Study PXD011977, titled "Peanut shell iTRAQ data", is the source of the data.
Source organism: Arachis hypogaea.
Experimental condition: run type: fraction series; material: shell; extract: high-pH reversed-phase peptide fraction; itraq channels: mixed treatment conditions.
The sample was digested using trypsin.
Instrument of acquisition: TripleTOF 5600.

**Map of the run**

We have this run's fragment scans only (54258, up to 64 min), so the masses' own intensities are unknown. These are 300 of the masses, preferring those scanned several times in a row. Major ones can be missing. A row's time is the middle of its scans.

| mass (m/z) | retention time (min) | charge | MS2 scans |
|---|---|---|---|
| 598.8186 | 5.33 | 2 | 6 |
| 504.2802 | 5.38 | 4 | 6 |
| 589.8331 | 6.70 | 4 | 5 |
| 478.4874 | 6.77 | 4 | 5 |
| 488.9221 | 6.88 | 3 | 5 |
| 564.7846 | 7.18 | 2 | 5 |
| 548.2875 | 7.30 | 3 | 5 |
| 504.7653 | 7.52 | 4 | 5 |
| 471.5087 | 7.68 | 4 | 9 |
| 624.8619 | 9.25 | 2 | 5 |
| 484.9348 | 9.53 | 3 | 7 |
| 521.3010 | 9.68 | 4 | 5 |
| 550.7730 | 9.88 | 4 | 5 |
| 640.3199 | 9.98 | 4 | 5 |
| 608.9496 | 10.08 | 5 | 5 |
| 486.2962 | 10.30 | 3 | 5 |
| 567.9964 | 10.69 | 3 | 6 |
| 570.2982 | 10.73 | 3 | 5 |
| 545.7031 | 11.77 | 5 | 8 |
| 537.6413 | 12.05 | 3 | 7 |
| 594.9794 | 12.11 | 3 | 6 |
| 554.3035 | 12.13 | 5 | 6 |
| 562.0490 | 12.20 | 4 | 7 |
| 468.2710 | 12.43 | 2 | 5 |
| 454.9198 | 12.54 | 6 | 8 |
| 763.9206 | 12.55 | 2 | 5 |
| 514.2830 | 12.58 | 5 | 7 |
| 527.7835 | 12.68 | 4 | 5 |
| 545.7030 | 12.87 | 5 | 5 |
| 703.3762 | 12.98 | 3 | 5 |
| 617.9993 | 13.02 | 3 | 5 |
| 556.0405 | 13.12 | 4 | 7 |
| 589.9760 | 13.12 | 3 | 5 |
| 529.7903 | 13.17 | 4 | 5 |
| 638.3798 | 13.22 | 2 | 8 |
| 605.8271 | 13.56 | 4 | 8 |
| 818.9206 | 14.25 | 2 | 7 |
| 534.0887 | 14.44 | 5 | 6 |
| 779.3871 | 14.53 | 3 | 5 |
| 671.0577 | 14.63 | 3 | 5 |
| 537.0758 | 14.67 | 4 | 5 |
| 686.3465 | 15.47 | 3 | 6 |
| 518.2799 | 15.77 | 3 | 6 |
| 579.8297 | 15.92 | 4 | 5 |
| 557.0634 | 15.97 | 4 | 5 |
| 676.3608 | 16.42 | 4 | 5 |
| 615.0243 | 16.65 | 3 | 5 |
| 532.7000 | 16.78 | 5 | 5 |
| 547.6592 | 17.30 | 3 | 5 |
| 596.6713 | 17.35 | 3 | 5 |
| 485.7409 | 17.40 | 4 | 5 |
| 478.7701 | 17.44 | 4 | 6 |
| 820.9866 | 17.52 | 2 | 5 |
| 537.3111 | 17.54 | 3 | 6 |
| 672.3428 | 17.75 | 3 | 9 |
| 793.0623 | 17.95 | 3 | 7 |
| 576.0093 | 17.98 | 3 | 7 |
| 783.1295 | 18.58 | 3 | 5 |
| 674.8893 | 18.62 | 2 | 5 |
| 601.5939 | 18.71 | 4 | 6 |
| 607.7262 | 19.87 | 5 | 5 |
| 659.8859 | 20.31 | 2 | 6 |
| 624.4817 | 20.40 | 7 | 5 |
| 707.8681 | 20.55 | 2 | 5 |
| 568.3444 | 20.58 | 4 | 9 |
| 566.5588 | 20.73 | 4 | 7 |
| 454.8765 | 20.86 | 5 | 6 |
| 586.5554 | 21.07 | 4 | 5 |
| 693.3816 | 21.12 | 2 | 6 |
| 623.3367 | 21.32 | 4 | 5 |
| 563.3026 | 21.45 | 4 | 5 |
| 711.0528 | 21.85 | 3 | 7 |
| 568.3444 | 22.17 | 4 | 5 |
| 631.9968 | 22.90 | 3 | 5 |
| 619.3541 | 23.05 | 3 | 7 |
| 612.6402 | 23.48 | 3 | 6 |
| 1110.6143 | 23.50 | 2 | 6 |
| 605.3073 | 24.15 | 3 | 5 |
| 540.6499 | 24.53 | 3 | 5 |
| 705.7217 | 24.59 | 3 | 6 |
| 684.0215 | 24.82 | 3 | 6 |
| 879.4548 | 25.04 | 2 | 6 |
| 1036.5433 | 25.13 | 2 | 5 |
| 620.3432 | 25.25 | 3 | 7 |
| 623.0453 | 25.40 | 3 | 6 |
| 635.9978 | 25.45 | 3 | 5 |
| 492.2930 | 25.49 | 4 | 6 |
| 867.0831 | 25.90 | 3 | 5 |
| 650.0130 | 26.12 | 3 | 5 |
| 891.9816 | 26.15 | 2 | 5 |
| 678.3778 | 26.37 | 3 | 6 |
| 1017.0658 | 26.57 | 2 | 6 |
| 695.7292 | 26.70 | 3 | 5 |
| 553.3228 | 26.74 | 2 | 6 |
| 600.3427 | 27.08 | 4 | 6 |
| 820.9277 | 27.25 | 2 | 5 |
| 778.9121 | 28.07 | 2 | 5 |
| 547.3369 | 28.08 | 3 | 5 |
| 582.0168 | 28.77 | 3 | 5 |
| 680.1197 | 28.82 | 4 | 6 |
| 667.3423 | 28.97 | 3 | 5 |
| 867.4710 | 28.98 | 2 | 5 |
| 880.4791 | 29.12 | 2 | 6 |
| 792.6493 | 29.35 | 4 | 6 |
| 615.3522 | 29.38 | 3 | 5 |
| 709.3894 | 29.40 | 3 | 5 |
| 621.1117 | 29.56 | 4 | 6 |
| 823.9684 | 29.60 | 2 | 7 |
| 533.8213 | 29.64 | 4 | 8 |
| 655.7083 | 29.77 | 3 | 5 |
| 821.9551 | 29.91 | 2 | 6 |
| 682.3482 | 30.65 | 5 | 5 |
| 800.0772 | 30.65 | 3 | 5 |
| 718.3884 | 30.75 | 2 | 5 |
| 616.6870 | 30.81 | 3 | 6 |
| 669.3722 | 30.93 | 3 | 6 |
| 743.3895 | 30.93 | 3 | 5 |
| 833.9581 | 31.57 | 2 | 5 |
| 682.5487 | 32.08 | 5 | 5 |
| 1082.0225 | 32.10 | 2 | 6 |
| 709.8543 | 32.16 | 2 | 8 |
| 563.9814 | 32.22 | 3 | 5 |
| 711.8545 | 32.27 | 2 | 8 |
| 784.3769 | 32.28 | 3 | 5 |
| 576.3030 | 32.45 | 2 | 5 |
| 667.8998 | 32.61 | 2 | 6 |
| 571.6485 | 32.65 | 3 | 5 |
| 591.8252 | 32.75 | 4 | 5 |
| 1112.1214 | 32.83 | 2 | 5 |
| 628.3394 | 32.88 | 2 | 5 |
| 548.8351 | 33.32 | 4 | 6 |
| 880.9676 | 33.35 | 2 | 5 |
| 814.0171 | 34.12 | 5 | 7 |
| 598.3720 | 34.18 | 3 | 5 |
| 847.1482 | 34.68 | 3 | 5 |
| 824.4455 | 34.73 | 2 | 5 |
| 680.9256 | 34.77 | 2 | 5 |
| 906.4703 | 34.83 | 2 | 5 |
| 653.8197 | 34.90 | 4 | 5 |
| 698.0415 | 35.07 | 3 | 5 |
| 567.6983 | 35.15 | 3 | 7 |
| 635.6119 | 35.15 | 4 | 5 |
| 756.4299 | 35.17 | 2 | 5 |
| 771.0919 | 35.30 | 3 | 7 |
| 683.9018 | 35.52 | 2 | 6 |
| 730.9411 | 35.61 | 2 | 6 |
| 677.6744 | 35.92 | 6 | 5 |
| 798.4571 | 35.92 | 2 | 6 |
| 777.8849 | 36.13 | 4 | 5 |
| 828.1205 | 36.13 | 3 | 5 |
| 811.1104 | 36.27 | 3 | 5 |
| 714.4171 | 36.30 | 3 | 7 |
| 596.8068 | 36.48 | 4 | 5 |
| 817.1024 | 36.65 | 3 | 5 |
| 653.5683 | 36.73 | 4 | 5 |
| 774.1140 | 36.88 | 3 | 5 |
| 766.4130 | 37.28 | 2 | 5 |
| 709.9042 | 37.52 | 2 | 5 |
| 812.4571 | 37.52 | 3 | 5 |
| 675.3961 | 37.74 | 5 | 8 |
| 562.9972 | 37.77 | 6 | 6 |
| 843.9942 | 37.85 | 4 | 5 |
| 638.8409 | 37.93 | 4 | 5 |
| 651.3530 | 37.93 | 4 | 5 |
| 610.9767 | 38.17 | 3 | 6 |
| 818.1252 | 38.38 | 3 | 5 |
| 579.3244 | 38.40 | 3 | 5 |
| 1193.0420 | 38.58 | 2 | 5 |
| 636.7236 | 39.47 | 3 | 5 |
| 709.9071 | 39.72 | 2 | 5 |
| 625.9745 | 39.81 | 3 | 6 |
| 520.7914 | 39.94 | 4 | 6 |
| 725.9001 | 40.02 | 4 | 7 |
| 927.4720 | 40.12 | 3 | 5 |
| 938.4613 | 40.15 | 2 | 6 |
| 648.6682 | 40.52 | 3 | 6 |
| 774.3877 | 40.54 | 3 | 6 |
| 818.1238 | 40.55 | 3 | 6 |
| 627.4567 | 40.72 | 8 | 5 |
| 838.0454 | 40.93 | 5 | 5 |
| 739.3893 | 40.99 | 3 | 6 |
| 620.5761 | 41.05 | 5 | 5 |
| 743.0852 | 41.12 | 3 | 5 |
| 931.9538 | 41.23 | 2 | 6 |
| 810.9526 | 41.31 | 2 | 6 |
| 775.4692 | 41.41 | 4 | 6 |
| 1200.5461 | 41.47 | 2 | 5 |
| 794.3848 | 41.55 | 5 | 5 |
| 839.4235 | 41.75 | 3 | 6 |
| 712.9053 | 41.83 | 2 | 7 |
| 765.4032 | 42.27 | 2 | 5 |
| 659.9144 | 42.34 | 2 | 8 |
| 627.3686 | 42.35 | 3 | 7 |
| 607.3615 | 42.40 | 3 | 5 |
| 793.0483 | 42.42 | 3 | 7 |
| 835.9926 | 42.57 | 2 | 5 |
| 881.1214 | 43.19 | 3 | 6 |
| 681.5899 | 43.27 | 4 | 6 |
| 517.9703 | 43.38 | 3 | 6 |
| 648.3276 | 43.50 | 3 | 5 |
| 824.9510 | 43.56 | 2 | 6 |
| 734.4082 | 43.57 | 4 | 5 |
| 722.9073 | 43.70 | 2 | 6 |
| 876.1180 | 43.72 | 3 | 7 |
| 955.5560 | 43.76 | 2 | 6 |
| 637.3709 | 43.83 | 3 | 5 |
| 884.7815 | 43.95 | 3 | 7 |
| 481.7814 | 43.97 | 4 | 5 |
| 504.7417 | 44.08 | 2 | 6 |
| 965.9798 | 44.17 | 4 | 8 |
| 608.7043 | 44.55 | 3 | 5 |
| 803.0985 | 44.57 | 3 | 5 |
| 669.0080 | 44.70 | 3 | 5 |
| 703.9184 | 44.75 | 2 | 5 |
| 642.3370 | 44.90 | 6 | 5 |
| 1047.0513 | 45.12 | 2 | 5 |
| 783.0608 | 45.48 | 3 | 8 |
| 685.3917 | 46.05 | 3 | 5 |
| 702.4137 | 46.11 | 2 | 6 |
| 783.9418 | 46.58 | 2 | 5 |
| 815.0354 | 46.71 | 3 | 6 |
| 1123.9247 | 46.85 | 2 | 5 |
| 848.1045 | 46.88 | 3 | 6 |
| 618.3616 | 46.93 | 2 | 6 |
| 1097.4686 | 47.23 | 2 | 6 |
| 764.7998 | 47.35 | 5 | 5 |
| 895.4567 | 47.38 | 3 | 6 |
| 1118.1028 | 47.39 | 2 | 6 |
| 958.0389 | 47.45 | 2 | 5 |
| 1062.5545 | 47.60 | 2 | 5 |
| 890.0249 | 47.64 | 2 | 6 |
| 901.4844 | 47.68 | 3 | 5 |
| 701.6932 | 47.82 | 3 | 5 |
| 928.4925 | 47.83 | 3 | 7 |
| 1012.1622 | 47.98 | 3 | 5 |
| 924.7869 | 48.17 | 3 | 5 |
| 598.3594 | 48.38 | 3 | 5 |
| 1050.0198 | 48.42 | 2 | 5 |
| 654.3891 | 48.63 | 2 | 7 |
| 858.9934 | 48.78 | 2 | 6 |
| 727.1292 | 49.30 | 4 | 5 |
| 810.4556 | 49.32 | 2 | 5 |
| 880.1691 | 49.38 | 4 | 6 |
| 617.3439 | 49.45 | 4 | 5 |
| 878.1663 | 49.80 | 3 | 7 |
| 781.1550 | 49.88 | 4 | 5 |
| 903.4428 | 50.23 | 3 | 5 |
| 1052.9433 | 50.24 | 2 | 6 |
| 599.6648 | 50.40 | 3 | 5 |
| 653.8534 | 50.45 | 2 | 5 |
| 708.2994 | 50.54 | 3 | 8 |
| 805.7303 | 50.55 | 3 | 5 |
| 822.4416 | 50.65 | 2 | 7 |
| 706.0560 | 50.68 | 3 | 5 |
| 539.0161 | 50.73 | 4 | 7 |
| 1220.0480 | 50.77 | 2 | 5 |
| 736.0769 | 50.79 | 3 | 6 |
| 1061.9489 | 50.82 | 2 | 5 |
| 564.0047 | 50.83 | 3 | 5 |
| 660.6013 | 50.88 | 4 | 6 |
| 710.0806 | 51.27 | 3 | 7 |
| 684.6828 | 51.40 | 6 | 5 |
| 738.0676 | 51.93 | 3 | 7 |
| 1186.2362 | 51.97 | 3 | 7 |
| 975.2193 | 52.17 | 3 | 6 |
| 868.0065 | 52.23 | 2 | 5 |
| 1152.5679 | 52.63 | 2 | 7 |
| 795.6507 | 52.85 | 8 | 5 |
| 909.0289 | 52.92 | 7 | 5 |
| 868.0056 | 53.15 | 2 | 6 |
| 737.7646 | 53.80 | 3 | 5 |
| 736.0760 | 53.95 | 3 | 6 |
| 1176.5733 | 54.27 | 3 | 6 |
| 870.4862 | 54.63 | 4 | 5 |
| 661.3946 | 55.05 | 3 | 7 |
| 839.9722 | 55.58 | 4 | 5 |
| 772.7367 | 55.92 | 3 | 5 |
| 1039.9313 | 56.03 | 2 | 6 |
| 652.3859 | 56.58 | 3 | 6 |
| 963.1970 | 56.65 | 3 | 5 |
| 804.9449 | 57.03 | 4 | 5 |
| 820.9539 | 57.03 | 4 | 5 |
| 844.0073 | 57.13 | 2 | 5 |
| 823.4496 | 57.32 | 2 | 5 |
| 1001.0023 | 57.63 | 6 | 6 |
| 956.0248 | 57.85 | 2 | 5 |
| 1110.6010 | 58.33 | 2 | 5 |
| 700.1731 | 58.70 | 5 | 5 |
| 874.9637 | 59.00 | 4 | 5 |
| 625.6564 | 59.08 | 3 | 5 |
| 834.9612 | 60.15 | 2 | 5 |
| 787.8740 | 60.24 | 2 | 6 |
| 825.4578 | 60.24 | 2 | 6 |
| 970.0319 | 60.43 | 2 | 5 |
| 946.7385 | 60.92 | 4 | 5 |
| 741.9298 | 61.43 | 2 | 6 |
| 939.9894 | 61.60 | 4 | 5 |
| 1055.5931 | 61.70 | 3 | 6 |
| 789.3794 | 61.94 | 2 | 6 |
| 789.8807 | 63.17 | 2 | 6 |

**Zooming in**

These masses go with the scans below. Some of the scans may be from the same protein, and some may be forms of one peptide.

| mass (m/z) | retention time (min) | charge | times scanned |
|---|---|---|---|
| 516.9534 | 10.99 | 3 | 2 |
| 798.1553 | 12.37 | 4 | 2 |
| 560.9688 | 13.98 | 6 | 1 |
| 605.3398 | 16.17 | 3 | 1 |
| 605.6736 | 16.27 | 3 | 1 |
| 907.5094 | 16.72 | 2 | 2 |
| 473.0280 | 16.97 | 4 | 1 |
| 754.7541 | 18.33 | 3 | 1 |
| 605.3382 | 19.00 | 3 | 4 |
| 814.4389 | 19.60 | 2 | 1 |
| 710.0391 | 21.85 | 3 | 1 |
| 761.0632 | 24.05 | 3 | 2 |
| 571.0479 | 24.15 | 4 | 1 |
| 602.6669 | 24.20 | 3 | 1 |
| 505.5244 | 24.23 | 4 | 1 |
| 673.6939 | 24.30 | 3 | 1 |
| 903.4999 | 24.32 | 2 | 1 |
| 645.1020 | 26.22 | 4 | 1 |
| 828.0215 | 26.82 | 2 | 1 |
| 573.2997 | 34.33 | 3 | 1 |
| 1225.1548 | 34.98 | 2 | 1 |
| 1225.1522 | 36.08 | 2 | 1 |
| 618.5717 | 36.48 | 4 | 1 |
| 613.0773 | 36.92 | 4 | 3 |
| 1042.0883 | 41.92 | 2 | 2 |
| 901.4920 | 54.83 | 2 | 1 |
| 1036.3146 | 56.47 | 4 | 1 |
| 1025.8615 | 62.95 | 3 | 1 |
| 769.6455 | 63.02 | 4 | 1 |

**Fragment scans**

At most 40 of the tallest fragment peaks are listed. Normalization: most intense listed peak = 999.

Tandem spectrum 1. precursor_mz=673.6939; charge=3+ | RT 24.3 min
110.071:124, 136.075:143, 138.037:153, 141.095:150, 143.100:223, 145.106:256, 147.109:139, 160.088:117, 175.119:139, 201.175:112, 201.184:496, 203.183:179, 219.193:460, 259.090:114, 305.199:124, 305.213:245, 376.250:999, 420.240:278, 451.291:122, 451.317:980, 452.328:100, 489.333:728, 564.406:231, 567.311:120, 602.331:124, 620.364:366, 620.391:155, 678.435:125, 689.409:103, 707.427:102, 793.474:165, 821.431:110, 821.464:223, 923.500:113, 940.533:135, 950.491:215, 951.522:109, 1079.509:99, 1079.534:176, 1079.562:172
Peptide call: (+304.21)-AIMSNEEFDNLK(+304.21) (almost certain)
Protein: PGR5-like protein (Ahy_A01g002316, A0A445EQI1)
Peak annotations:
int EE	259.090
whole tag	305.213
b1	376.250
y1	451.317
b2	489.333
y2	564.406
b3	620.364
y3	678.435
y4	793.474
y5-17	923.500
y5	940.533
b6	950.491
b7	1079.534

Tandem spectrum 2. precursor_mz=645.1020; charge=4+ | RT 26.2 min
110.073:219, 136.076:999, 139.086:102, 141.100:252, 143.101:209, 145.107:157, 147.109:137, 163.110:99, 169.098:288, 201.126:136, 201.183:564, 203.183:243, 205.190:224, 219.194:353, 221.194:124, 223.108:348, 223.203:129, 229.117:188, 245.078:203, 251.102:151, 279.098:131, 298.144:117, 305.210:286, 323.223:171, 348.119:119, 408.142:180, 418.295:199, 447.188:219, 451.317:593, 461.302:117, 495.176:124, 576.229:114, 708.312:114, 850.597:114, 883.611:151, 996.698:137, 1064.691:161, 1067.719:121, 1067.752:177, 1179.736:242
Peptide call: IDSYEDVPAYDELALK(+304.21)K(+304.21) (highly likely)
Protein: Cysteine proteinase (Ahy_B06g085984, A0A444YW80)
Peak annotations:
Y immonium	136.076
a2	201.126
b2	229.117
whole tag	305.210
int YED	408.142
int PAYD	447.188
y1	451.317
int PAYDE	576.229
y2	883.611
y3	996.698

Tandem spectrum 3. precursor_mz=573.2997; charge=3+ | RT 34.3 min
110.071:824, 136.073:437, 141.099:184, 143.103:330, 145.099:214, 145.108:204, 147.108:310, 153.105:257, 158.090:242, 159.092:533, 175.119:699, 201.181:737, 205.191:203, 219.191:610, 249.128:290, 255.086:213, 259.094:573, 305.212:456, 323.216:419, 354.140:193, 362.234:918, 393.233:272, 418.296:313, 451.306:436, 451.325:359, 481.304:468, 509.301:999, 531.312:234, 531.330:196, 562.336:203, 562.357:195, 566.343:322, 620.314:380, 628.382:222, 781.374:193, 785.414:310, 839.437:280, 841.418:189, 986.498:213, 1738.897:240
Peptide call: (+304.21)-GSNFQFIPFGSGR (highly likely)
Protein: Cytochrome P450 (Ahy_B05g078656, A0A444Z7N9)
Peak annotations:
y1-17	158.090
y1	175.119
whole tag	305.212
b1	362.234
y6	620.314

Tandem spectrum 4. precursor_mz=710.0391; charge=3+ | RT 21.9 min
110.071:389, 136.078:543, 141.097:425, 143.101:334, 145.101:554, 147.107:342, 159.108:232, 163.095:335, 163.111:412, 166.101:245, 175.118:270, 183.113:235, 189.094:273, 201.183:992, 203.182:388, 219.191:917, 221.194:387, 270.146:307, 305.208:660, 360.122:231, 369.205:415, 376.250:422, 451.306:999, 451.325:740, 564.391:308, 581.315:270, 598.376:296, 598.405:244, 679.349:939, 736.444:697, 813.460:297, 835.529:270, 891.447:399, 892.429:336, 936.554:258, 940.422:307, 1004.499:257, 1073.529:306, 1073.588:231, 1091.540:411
Peptide call: (+304.21)-AQSERSQMLLDFELR selected as M+1 (less likely) / (+304.21)-AQ(+0.98)SERSQMLLDFELR (less likely)
Protein: Nuclear matrix constituent protein 1-like protein (Ahy_Scaffold8g108475, A0A444WP11), if the peptide is right
Peak annotations, taking the likeliest candidate:
y1	175.118
b1	376.250
y5	679.349

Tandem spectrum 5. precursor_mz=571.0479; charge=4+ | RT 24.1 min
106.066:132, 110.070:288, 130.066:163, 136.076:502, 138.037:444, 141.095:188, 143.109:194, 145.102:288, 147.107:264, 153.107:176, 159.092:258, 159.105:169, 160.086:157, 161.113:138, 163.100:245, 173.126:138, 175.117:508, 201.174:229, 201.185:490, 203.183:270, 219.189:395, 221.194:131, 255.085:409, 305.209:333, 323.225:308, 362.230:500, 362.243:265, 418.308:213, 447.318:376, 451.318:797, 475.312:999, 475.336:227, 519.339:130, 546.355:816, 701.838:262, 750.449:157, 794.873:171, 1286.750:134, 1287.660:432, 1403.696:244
Peptide call: (+304.21)-GLAFGEN(+0.98)GASLDREALAER (more likely than not)
Protein: Nuclear matrix constituent protein 1-like protein (Ahy_Scaffold8g108475, A0A444WP11), if the peptide is right
Peak annotations:
y1	175.117
whole tag	305.209
b1	362.230
a2	447.318
b2	475.312
b3	546.355
y13^2	701.838
b5	750.449
y15^2	794.873
y12	1287.660

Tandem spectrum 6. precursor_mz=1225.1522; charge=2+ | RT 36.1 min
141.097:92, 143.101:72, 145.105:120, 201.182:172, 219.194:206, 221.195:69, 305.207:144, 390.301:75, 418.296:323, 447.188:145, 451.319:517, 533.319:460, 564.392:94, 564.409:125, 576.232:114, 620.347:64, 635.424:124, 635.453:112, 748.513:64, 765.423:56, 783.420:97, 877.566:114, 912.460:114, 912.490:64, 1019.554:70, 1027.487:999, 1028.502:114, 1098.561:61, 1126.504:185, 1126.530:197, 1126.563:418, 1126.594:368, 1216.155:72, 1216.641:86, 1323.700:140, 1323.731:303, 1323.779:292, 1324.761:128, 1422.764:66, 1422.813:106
Peptide call: (+304.21)-IDSYEDVPAYDELALK(+304.21) (almost certain)
Protein: Cysteine proteinase (Ahy_B06g085984, A0A444YW80)
Peak annotations:
a1	390.301
b1	418.296
int PAYD	447.188
y1	451.319
b2	533.319
y2	564.409
int PAYDE	576.232
b3	620.347
y4	748.513
b4-18	765.423
b4	783.420
y5	877.566
b5	912.460
b6	1027.487
a7	1098.561
b7	1126.563
precursor-18^2	1216.155
precursor-17^2	1216.641
y9	1323.731
y10	1422.813

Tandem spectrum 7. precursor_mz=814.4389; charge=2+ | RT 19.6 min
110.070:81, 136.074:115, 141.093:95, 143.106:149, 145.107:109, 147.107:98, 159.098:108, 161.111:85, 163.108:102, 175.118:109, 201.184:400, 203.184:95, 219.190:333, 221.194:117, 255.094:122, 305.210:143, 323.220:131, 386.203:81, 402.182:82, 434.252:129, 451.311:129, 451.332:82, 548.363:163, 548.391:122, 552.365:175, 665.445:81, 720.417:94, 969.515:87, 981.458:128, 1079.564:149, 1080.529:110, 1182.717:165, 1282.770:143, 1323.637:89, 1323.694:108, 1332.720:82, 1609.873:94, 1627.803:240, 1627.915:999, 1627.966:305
Peptide call: (+304.21)-EMWTEVPK(+304.21) (highly likely)
Protein: Small nuclear ribonucleoprotein Sm D2 (Ahy_B03g062442, A0A444ZUM2)
Peak annotations:
whole tag	305.210
b1	434.252
y1	451.311
y2	548.363
b5	981.458
b6	1080.529

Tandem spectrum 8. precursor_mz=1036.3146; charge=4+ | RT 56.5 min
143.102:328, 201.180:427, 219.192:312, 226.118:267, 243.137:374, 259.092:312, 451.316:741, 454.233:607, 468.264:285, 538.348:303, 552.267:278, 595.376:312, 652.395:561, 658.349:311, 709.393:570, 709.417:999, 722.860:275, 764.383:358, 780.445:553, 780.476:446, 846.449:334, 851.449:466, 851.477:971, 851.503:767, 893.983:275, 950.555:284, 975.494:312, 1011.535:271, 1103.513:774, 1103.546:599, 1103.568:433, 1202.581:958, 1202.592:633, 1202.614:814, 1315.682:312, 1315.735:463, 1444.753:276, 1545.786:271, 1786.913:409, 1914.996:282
Peptide call: (+304.21)-YAGSYEQVLETQIAGAIIQAPQLDINTVAAGGGSK(+304.21) (highly likely)
Protein: 5-oxoprolinase (Ahy_A02g008171, A0A445EEG1)
Peak annotations:
int PQ	226.118
y1	451.316
y2	538.348
y3	595.376
y4	652.395
y5	709.417
y6	780.445
y7	851.477
y8	950.555
b7	1103.546
b8	1202.592
b9	1315.682
b10	1444.753
b11	1545.786
b13	1786.913
b15	1914.996

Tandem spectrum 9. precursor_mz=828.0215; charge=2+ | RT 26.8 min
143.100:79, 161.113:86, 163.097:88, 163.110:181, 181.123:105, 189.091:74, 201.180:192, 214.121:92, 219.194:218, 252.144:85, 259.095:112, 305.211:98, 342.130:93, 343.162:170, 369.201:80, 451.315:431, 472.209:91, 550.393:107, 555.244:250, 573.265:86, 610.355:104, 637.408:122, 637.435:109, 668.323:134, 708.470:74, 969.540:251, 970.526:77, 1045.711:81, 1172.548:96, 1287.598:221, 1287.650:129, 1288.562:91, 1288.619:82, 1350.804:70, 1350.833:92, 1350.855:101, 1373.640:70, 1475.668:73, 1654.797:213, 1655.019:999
Peptide call: (+304.21)-GFTPTILAVK(+304.21) (highly likely)
Protein: YTH domain-containing protein (Ahy_A03g011861, A0A445DS24)
Peak annotations:
whole tag	305.211
y1	451.315
y2	550.393
b3	610.355
y7	1045.711

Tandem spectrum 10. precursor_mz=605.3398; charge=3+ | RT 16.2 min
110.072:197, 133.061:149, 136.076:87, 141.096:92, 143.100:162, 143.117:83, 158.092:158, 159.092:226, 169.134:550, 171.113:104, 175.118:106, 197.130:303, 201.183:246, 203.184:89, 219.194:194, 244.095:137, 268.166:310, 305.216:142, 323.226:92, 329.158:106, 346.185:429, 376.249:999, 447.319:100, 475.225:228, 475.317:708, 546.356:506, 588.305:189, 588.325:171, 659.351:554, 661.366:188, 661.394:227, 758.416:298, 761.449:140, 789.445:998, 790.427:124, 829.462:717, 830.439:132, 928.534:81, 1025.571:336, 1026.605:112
Peptide call: (+304.21)-AVAN(+0.98)QPVAVAIEGGGR (highly likely)
Protein: Cysteine proteinase (Ahy_B06g085984, A0A444YW80)
Peak annotations:
int VA-28	143.117
y1-17	158.092
int PV-28	169.134
int VA	171.113
y1	175.118
int PV	197.130
int N(+0.98)Q	244.095
int PVA	268.166
whole tag	305.216
y4-17	329.158
y4	346.185
b1	376.249
a2	447.319
y5	475.225
b2	475.317
b3	546.356
y6	588.305
y7	659.351
b4	661.394
y8	758.416
a5	761.449
b5	789.445
y9	829.462
y10	928.534
y11	1025.571

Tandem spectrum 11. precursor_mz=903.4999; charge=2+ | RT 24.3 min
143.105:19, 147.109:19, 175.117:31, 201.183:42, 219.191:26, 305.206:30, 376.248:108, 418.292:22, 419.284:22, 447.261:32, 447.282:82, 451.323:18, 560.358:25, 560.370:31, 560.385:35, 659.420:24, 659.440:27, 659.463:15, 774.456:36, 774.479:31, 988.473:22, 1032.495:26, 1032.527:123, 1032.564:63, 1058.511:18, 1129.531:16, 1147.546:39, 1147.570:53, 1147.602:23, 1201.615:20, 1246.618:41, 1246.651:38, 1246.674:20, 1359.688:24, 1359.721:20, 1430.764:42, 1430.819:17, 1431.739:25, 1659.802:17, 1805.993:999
Peptide call: (+304.21)-AAIVN(+0.98)SQTLEEVAR (highly likely)
Protein: Uncharacterized protein (Ahy_A01g001166, A0A445EM91)
Peak annotations:
y1	175.117
b1	376.248
a2	419.284
b2	447.282
b3	560.370
b4	659.440
b5	774.456
y9	1032.527
y10-18	1129.531
y10	1147.570
y11	1246.618
y12	1359.721
y13	1430.764
precursor	1805.993

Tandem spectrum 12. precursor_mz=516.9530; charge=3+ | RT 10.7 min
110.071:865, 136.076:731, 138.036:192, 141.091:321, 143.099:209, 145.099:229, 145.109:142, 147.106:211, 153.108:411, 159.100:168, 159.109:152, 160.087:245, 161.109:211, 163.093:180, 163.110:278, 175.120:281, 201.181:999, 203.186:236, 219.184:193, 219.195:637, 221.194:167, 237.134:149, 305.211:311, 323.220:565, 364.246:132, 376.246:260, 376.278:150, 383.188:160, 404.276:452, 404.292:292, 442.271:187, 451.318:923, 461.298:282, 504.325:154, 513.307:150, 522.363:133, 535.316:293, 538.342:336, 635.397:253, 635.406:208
Peptide call: (+304.21)-VMYSEPSK(+304.21) (more likely than not)
Protein: Prolyl endopeptidase (Ahy_B09g099617, A0A444XV98), if the peptide is right
Peak annotations:
Y immonium	136.076
whole tag	305.211
a1	376.278
b1	404.276
y1	451.318
b2	535.316
y2	538.342
y3	635.406

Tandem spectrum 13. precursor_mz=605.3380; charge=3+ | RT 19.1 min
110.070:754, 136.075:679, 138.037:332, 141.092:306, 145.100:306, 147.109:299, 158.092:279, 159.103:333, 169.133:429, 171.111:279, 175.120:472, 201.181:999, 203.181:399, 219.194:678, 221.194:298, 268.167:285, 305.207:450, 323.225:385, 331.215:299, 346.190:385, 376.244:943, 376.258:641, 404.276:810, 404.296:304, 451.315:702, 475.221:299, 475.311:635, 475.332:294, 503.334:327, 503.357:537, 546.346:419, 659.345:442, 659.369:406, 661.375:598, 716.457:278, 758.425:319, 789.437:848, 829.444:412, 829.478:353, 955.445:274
The same precursor as scan 10, but 3 min later. Recurring here: scan 10's b3, b5, y1, y4, y5, y7, y8 and y9.
Peptide call: (+304.21)-AVAN(+0.98)QPVAVAIEGGGR (almost certain)
Protein: Cysteine proteinase (Ahy_B06g085984, A0A444YW80)
Peak annotations:
y1-17	158.092
y1	175.120
y4	346.190
b1	376.244
y5	475.221
b2	475.311
b3	546.346
y7	659.345
b4	661.375
y8	758.425
b5	789.437
y9	829.444

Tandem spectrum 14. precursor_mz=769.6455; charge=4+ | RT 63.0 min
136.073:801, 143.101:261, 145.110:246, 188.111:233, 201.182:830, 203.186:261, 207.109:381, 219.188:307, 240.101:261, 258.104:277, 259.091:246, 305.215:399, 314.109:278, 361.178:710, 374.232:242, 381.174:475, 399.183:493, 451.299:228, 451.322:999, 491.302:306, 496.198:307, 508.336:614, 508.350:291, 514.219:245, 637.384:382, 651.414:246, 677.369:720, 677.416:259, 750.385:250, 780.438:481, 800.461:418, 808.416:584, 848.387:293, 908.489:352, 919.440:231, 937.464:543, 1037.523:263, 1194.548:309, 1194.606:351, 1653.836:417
Peptide call: (+304.21)-SVGEMEQEFLQALQAFYYEGK(+304.21) (highly likely)
Protein: PGR5-like protein (Ahy_A01g002316, A0A445EQI1)
Peak annotations:
Y immonium	136.073
whole tag	305.215
y1	451.322
y2	508.336
y3	637.384
b4	677.369
y4	800.461
b5	808.416
b6-18	919.440
b6	937.464
b8	1194.548
b12	1653.836

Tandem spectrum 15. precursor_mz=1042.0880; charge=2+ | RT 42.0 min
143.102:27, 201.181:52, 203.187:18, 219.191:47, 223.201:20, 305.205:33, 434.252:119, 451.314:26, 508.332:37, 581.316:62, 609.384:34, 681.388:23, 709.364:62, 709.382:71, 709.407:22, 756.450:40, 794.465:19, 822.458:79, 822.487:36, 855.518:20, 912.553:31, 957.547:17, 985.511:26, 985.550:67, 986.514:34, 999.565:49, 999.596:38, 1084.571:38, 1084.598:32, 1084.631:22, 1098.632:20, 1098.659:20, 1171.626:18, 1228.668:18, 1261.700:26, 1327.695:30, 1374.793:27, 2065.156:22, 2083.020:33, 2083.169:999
Peptide call: (+304.21)-EFQLYVSGVFTGK(+304.21) (almost certain)
Protein: Cysteine proteinase (Ahy_B06g085984, A0A444YW80)
Peak annotations:
b1	434.252
y1	451.314
y2	508.332
b2	581.316
y3	609.384
a3	681.388
b3	709.382
y4	756.450
a4	794.465
b4	822.458
y5	855.518
y6	912.553
b5	985.511
y7	999.565
b6	1084.598
y8	1098.659
b7	1171.626
b8	1228.668
y9	1261.700
b9	1327.695
y10	1374.793

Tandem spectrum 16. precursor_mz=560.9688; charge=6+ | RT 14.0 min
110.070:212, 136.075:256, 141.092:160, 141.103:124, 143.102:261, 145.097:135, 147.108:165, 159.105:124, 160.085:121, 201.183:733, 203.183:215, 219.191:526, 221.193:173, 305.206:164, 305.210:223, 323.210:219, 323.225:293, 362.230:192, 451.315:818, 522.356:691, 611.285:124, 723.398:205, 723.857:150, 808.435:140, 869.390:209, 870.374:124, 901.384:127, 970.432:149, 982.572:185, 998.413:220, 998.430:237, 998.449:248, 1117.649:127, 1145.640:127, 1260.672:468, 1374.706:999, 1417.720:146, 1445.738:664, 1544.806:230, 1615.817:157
Peptide call: unidentified

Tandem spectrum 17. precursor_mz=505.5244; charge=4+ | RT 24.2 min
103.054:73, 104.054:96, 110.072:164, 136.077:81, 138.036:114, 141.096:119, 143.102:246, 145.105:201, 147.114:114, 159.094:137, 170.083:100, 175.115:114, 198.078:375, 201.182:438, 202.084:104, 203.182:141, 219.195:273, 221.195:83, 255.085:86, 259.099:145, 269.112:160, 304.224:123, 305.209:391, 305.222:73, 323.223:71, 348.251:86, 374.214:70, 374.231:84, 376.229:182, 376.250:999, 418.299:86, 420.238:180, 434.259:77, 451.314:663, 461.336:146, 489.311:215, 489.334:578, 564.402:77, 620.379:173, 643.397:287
Same neutral mass as scan 1, at another charge and at about the same time. Recurring here: that scan's b1, b2, b3, y1 and y2.
Peptide call: (+304.21)-AIMSNEEFDNLK(+304.21) (highly likely)
Protein: PGR5-like protein (Ahy_A01g002316, A0A445EQI1)
Peak annotations:
M immonium	104.054
a1	348.251
b1	376.250
y1	451.314
a2	461.336
b2	489.334
y2	564.402
b3	620.379

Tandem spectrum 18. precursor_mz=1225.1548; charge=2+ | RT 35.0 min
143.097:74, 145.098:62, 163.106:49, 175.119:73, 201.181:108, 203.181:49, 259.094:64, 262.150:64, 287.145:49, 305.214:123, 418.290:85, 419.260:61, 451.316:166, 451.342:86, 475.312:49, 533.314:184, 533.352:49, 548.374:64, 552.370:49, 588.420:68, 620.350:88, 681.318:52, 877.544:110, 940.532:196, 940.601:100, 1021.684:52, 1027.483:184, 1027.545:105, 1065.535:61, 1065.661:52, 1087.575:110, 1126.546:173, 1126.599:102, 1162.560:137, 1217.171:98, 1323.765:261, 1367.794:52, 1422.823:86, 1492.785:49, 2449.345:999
The same precursor as scan 6. The peaks in common include scan 6's b1, b2, b3, b6, b7, y1 and y10.
Peptide call: (+304.21)-IDSYEDVPAYDELALK(+304.21) (highly likely)
Protein: Cysteine proteinase (Ahy_B06g085984, A0A444YW80)
Peak annotations:
b1	418.290
y1	451.316
b2	533.314
b3	620.350
y5	877.544
b6	1027.483
b7	1126.546
y9	1323.765
y10	1422.823

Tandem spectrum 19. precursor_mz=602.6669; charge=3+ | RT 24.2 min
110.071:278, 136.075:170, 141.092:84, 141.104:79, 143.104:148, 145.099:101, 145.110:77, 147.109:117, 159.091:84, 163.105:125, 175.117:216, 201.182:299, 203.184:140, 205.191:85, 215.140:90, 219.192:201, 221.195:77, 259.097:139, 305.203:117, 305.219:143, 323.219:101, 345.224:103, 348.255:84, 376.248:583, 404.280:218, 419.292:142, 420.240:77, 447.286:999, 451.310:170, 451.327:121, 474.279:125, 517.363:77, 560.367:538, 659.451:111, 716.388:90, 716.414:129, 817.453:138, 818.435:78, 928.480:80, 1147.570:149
Same neutral mass as scan 11, in a different charge state and at about the same time. The peaks in common include that scan's b1, b2, b3, b4, y1 and y10.
Peptide call: (+304.21)-AAIVN(+0.98)SQTLEEVAR (more likely than not) / (+304.21)-AAIVNSQ(+0.98)TLEEVAR (less likely)
Protein: Uncharacterized protein (Ahy_A01g001166, A0A445EM91)
Peak annotations, taking the likeliest candidate:
y1	175.117
int TL	215.140
y3	345.224
a1	348.255
b1	376.248
a2	419.292
b2	447.286
b3	560.367
b4	659.451
y6	716.388
y7	817.453
y8-17	928.480
y10	1147.570

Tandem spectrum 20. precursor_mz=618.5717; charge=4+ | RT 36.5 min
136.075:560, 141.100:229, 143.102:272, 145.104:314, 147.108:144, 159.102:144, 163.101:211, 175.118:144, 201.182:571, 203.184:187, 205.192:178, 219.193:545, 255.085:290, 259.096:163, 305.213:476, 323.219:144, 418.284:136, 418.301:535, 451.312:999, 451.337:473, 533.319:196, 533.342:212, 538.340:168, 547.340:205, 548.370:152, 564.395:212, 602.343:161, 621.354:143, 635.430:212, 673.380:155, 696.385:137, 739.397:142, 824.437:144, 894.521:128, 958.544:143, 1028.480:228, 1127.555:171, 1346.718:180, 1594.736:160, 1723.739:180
Compared with scan 18, the neutral mass is about 21.96 Da heavier. Recurring here: scan 18's b1, b2 and y1.
Peptide call: (+304.21)-IDSYEDVPAYDELALK(+304.21) with a sodium ion in place of a proton (+21.982 Da); the site is not settled (highly likely)
Protein: Cysteine proteinase (Ahy_B06g085984, A0A444YW80)
Peak annotations:
Y immonium	136.075
b1	418.284
y1	451.312
b2	533.319
y2	564.395
b3-18	602.343
y3	635.430
b12	1723.739

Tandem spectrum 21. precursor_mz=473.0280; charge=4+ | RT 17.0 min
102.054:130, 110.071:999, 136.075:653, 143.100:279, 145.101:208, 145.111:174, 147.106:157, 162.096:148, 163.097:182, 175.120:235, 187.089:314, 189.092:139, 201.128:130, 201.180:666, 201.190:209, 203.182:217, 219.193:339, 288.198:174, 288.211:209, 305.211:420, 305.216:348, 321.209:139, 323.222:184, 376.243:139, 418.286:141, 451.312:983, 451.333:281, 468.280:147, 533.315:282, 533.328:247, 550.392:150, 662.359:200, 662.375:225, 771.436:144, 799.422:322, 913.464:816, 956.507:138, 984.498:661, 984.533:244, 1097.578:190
Peptide call: (+304.21)-LDEHNAILEVK(+304.21) (almost certain)
Protein: Nuclear matrix constituent protein 1-like protein (Ahy_Scaffold8g108475, A0A444WP11)
Peak annotations:
E immonium	102.054
H immonium	110.071
whole tag	305.211
b1	418.286
y1	451.312
b2	533.328
y2	550.392
b3	662.359
b4	799.422
b5	913.464
a6	956.507
b6	984.498
b7	1097.578

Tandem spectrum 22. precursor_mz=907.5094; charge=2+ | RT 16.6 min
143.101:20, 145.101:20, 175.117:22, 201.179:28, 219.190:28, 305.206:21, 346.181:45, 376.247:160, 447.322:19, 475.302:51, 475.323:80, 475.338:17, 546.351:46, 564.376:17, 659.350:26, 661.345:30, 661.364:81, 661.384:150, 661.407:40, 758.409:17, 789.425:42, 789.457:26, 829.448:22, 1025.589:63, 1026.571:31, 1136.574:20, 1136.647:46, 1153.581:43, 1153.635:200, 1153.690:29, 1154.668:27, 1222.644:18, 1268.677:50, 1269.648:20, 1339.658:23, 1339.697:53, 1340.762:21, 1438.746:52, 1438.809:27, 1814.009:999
Same neutral mass as scan 10, at another charge and at about the same time. Recurring here: scan 10's b3, b4, y1, y4, y7, y8, y9 and y11.
Peptide call: (+304.21)-AVAN(+0.98)QPVAVAIEGGGR (almost certain)
Protein: Cysteine proteinase (Ahy_B06g085984, A0A444YW80)
Peak annotations:
y1	175.117
y4	346.181
b1	376.247
a2	447.322
b2	475.323
b3	546.351
y7	659.350
y14-18^2	661.345
b4	661.384
y8	758.409
y9	829.448
y11	1025.589
y12	1153.635
y13	1268.677
y14	1339.697
y15	1438.746
precursor	1814.009

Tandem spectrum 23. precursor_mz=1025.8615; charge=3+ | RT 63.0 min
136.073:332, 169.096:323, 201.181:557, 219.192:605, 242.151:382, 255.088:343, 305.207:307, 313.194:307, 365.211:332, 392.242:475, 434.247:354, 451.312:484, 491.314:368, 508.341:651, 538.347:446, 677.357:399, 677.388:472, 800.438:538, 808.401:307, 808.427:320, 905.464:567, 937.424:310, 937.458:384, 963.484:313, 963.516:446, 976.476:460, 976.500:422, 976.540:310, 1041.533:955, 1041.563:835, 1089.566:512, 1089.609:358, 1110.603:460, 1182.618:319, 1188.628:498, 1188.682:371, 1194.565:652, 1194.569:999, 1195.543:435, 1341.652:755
Same neutral mass as scan 14, in a different charge state and at about the same time. Shared peaks include scan 14's b5, b6, b8, y1 and y2.
Peptide call: (+304.21)-SVGEMEQEFLQALQAFYYEGK(+304.21) (almost certain)
Protein: PGR5-like protein (Ahy_A01g002316, A0A445EQI1)
Peak annotations:
Y immonium	136.073
b1	392.242
y1	451.312
b2	491.314
y2	508.341
b4	677.388
y4	800.438
b5	808.427
b6	937.458
y5	963.516
b8	1194.565
b9	1341.652

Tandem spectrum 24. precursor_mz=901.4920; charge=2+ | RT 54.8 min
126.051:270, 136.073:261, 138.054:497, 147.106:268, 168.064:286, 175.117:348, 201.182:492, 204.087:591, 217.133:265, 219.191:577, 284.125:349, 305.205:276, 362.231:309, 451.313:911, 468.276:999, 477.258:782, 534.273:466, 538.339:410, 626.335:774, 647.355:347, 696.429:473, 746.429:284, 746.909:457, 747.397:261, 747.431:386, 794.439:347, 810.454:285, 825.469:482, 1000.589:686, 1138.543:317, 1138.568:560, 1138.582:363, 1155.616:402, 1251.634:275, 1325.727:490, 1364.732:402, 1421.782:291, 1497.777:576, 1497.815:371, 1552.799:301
Peptide call: (+304.21)-GDGIFPIEYALFR (almost certain)
Protein: glucan endo-1,3-beta-D-glucosidase (Ahy_B04g069194, A0A444ZBW6)
Peak annotations:
Y immonium	136.073
y1	175.117
b1	362.231
b2	477.258
b3	534.273
y10-17^2	626.335
b4	647.355
b5	794.439
y9-17	1138.582
y9	1155.616
y11	1325.727

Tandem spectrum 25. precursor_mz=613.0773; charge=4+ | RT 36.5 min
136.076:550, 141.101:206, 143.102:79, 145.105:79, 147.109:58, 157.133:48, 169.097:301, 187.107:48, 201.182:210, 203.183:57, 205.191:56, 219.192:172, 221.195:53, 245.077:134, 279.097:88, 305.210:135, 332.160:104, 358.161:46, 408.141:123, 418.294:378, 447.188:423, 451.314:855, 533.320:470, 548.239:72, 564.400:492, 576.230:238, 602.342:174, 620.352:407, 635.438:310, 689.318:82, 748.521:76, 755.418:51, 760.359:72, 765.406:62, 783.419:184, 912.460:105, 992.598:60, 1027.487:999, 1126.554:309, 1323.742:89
Same neutral mass as scan 6, at another charge and at about the same time. The peaks in common include scan 6's b4, b5, b6, b7, y1, y2, y4 and y9.
Peptide call: (+304.21)-IDSYEDVPAYDELALK(+304.21) (almost certain)
Protein: Cysteine proteinase (Ahy_B06g085984, A0A444YW80)
Peak annotations:
Y immonium	136.076
int PA-28	141.101
int PA	169.097
int ED	245.077
int YD	279.097
whole tag	305.210
int PAY	332.160
int DEL	358.161
int YED	408.141
b1	418.294
int PAYD	447.188
y1	451.314
b2	533.320
y2	564.400
int PAYDE	576.230
b3-18	602.342
b3	620.352
y3	635.438
y4	748.521
a4	755.418
b4-18	765.406
b4	783.419
b5	912.460
y6	992.598
b6	1027.487
b7	1126.554
y9	1323.742

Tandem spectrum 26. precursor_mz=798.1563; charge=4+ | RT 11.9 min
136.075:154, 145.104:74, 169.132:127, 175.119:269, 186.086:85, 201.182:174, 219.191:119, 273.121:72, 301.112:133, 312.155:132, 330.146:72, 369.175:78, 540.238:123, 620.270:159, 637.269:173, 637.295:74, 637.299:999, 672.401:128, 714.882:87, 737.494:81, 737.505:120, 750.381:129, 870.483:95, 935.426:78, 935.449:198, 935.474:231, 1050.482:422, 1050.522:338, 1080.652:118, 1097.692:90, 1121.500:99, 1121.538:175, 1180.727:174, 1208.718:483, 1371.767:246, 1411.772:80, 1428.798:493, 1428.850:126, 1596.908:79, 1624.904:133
Peptide call: (+304.21)-K(+304.21)ATGNQYGPVDSGNAAN(+0.98)GQIPSYDR (highly likely)
Protein: YTH domain-containing protein (Ahy_A03g011861, A0A445DS24)
Peak annotations:
Y immonium	136.075
y1	175.119
int NA	186.086
y2-17	273.121
int N(+0.98)GQ	301.112
int PVD	312.155
int GPVD	369.175
y4	540.238
y5-17	620.270
y5	637.295
b1	737.505
y6	750.381
b11^2	870.483
y8	935.449
y9	1050.482
b5	1080.652
y10	1121.538
a6	1180.727
b6	1208.718
b7	1371.767
b8-17	1411.772
b8	1428.798
b10	1624.904

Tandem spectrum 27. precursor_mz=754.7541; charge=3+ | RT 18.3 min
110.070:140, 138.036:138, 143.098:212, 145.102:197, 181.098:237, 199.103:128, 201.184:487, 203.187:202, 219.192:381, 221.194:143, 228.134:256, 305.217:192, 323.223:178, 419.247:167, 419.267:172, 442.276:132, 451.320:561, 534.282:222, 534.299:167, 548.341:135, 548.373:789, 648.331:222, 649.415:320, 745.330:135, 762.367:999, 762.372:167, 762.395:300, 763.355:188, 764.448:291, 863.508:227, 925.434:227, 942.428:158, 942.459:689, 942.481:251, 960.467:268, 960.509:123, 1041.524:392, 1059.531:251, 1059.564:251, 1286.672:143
Peptide call: (+304.21)-NDNNPTVVQIVDTPK(+304.21) (almost certain)
Protein: Dirigent protein (Ahy_A08g040585, A0A445BZN7)
Peak annotations:
int VQ	228.134
b1	419.247
y1	451.320
b2	534.282
y2	548.373
b3	648.331
y3	649.415
b4-17	745.330
b4	762.367
y4	764.448
y5	863.508
b6-18	942.459
b6	960.467
b7-18	1041.524
b7	1059.531
b9	1286.672

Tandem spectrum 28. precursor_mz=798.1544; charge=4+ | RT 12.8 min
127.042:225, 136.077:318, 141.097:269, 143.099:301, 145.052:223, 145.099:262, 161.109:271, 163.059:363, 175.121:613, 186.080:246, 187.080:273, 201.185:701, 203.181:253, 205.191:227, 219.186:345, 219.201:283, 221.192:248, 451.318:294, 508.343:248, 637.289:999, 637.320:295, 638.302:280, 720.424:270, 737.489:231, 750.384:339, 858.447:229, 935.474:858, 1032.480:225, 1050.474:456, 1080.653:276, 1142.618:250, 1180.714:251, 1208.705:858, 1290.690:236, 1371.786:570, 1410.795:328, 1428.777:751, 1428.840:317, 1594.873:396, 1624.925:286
Same precursor as scan 26. The peaks in common include that scan's b5, b6, b7, b10, y1, y5, y6 and y9.
Peptide call: (+304.21)-K(+304.21)ATGNQYGPVDSGNAAN(+0.98)GQIPSYDR (highly likely)
Protein: YTH domain-containing protein (Ahy_A03g011861, A0A445DS24)
Peak annotations:
Y immonium	136.077
y1	175.121
y5	637.289
y6	750.384
y8	935.474
y9-18	1032.480
y9	1050.474
b5	1080.653
b6	1208.705
b7	1371.786
b8-18	1410.795
b10	1624.925

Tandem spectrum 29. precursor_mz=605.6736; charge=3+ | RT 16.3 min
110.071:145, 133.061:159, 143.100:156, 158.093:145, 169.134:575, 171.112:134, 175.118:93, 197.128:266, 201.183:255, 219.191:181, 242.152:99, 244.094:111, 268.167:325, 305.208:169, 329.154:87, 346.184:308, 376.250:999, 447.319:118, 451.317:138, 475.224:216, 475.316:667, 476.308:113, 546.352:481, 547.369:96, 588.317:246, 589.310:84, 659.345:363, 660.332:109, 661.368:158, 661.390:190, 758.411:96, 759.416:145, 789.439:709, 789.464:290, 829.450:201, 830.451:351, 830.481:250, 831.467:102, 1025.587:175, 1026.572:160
Peptide call: (+304.21)-AVAN(+0.98)QPVAVAIEGGGR selected as M+1 (highly likely)
Protein: Cysteine proteinase (Ahy_B06g085984, A0A444YW80)
Peak annotations:
y1-17	158.093
int PV-28	169.134
int VA	171.112
y1	175.118
int PV	197.128
int N(+0.98)Q	244.094
int PVA	268.167
y4-17	329.154
y4	346.184
b1	376.250
a2	447.319
y5	475.224
b2	475.316
b3	546.352
y6	588.317
y7	659.345
b4	661.390
y8	758.411
y8 13C	759.416
b5	789.439
y9	829.450
y9 13C	830.451
y11	1025.587

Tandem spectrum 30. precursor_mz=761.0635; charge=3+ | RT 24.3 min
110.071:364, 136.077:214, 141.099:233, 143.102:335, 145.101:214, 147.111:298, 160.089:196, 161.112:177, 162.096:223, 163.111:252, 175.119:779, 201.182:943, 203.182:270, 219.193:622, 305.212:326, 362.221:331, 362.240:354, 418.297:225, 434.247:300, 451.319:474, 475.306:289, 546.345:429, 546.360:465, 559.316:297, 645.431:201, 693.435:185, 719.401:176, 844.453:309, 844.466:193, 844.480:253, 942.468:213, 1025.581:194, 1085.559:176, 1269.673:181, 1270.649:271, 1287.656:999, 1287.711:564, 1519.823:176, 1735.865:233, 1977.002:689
Peptide call: (+304.21)-GLAFGEN(+0.98)GASLDREALAER (more likely than not)
Protein: Nuclear matrix constituent protein 1-like protein (Ahy_Scaffold8g108475, A0A444WP11), if the peptide is right
Peak annotations:
y1	175.119
whole tag	305.212
b1	362.240
b3	546.360
y5	559.316
b4	693.435
y7	844.466
y8-17	942.468
y12-18	1269.673
y12-17	1270.649
y12	1287.656

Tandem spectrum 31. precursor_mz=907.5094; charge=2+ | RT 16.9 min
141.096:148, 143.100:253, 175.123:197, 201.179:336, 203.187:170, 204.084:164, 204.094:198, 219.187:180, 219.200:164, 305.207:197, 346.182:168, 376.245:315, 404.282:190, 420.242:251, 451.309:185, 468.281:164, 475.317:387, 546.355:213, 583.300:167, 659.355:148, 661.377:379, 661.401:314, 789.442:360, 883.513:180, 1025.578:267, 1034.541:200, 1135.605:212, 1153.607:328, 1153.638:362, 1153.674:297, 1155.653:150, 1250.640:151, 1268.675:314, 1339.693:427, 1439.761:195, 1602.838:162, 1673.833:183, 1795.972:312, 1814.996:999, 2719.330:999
The same precursor as scan 22 and at about the same time. The peaks in common include scan 22's b3, b4, y4, y7, y11, y12, y13 and y14.
Peptide call: (+304.21)-AVAN(+0.98)QPVAVAIEGGGR (highly likely)
Protein: Cysteine proteinase (Ahy_B06g085984, A0A444YW80)
Peak annotations:
y4	346.182
b1	376.245
b2	475.317
b3	546.355
y7	659.355
b4	661.377
b5	789.442
y11	1025.578
y12-18	1135.605
y12	1153.638
b9	1155.653
y13-18	1250.640
y13	1268.675
y14	1339.693

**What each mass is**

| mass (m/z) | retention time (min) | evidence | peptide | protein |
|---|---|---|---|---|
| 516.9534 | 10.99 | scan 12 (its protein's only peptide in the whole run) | (+304.21)-VMYSEPSK(+304.21) (uncertain) | Prolyl endopeptidase (A0A444XV98), if the peptide is right (rests on one peptide) |
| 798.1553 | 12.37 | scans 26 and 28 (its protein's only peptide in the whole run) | (+304.21)-K(+304.21)ATGNQYGPVDSGNAAN(+0.98)GQIPSYDR | YTH domain-containing protein (A0A445DS24) (rests on one peptide) |
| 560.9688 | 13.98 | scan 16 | not assigned | - |
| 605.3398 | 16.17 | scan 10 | (+304.21)-AVAN(+0.98)QPVAVAIEGGGR | Cysteine proteinase (A0A444YW80) |
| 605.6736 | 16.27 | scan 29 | (+304.21)-AVAN(+0.98)QPVAVAIEGGGR selected as M+1 | Cysteine proteinase (A0A444YW80) |
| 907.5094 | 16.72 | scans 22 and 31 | (+304.21)-AVAN(+0.98)QPVAVAIEGGGR | Cysteine proteinase (A0A444YW80) |
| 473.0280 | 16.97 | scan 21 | (+304.21)-LDEHNAILEVK(+304.21) | Nuclear matrix constituent protein 1-like protein (A0A444WP11) |
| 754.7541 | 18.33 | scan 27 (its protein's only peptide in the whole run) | (+304.21)-NDNNPTVVQIVDTPK(+304.21) | Dirigent protein (A0A445BZN7) (rests on one peptide) |
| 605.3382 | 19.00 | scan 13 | (+304.21)-AVAN(+0.98)QPVAVAIEGGGR | Cysteine proteinase (A0A444YW80) |
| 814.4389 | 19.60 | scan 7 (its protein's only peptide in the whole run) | (+304.21)-EMWTEVPK(+304.21) | Small nuclear ribonucleoprotein Sm D2 (A0A444ZUM2) (rests on one peptide) |
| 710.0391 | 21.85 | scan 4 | (+304.21)-AQSERSQMLLDFELR selected as M+1 (only a guess) | Nuclear matrix constituent protein 1-like protein (A0A444WP11), if the peptide is right |
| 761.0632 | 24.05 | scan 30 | (+304.21)-GLAFGEN(+0.98)GASLDREALAER (uncertain) | Nuclear matrix constituent protein 1-like protein (A0A444WP11), if the peptide is right |
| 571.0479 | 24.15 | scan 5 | (+304.21)-GLAFGEN(+0.98)GASLDREALAER (uncertain) | Nuclear matrix constituent protein 1-like protein (A0A444WP11), if the peptide is right |
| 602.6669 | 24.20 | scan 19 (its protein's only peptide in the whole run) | (+304.21)-AAIVN(+0.98)SQTLEEVAR (site uncertain) | Uncharacterized protein (A0A445EM91) (rests on one peptide) |
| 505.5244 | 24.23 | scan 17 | (+304.21)-AIMSNEEFDNLK(+304.21) | PGR5-like protein (A0A445EQI1) |
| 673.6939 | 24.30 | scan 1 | (+304.21)-AIMSNEEFDNLK(+304.21) | PGR5-like protein (A0A445EQI1) |
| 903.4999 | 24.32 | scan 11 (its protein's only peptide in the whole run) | (+304.21)-AAIVN(+0.98)SQTLEEVAR | Uncharacterized protein (A0A445EM91) (rests on one peptide) |
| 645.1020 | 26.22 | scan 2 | IDSYEDVPAYDELALK(+304.21)K(+304.21) | Cysteine proteinase (A0A444YW80) |
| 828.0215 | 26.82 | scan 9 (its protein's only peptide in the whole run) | (+304.21)-GFTPTILAVK(+304.21) | YTH domain-containing protein (A0A445DS24) (rests on one peptide) |
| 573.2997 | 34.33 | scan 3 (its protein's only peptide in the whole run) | (+304.21)-GSNFQFIPFGSGR | Cytochrome P450 (A0A444Z7N9) (rests on one peptide) |
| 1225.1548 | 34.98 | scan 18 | (+304.21)-IDSYEDVPAYDELALK(+304.21) | Cysteine proteinase (A0A444YW80) |
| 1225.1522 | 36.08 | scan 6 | (+304.21)-IDSYEDVPAYDELALK(+304.21) | Cysteine proteinase (A0A444YW80) |
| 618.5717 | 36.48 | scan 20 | (+304.21)-IDSYEDVPAYDELALK(+304.21) with a sodium ion in place of a proton (+21.982 Da) (unlocalised) | Cysteine proteinase (A0A444YW80) |
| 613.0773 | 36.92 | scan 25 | (+304.21)-IDSYEDVPAYDELALK(+304.21) | Cysteine proteinase (A0A444YW80) |
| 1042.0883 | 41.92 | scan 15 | (+304.21)-EFQLYVSGVFTGK(+304.21) | Cysteine proteinase (A0A444YW80) |
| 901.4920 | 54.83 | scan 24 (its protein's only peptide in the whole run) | (+304.21)-GDGIFPIEYALFR | glucan endo-1,3-beta-D-glucosidase (A0A444ZBW6) (rests on one peptide) |
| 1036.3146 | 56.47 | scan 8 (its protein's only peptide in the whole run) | (+304.21)-YAGSYEQVLETQIAGAIIQAPQLDINTVAAGGGSK(+304.21) | 5-oxoprolinase (A0A445EEG1) (rests on one peptide) |
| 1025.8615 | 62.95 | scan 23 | (+304.21)-SVGEMEQEFLQALQAFYYEGK(+304.21) | PGR5-like protein (A0A445EQI1) |
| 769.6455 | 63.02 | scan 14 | (+304.21)-SVGEMEQEFLQALQAFYYEGK(+304.21) | PGR5-like protein (A0A445EQI1) |

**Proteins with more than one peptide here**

- Scans 1, 14, 17 and 23: 2 peptides of PGR5-like protein (Ahy_A01g002316, A0A445EQI1). These scans cover residues 99-131 of its 332 residues.
- Scans 2, 6, 10, 13, 15, 18, 20, 22, 25, 29 and 31: 4 peptides of Cysteine proteinase (Ahy_B06g085984, A0A444YW80). These scans cover residues 247-292 of its 465 residues.
- Scans 9, 26 and 28: 2 peptides of YTH domain-containing protein (Ahy_A03g011861, A0A445DS24). These scans cover residues 148-172 and 501-510 of its 806 residues.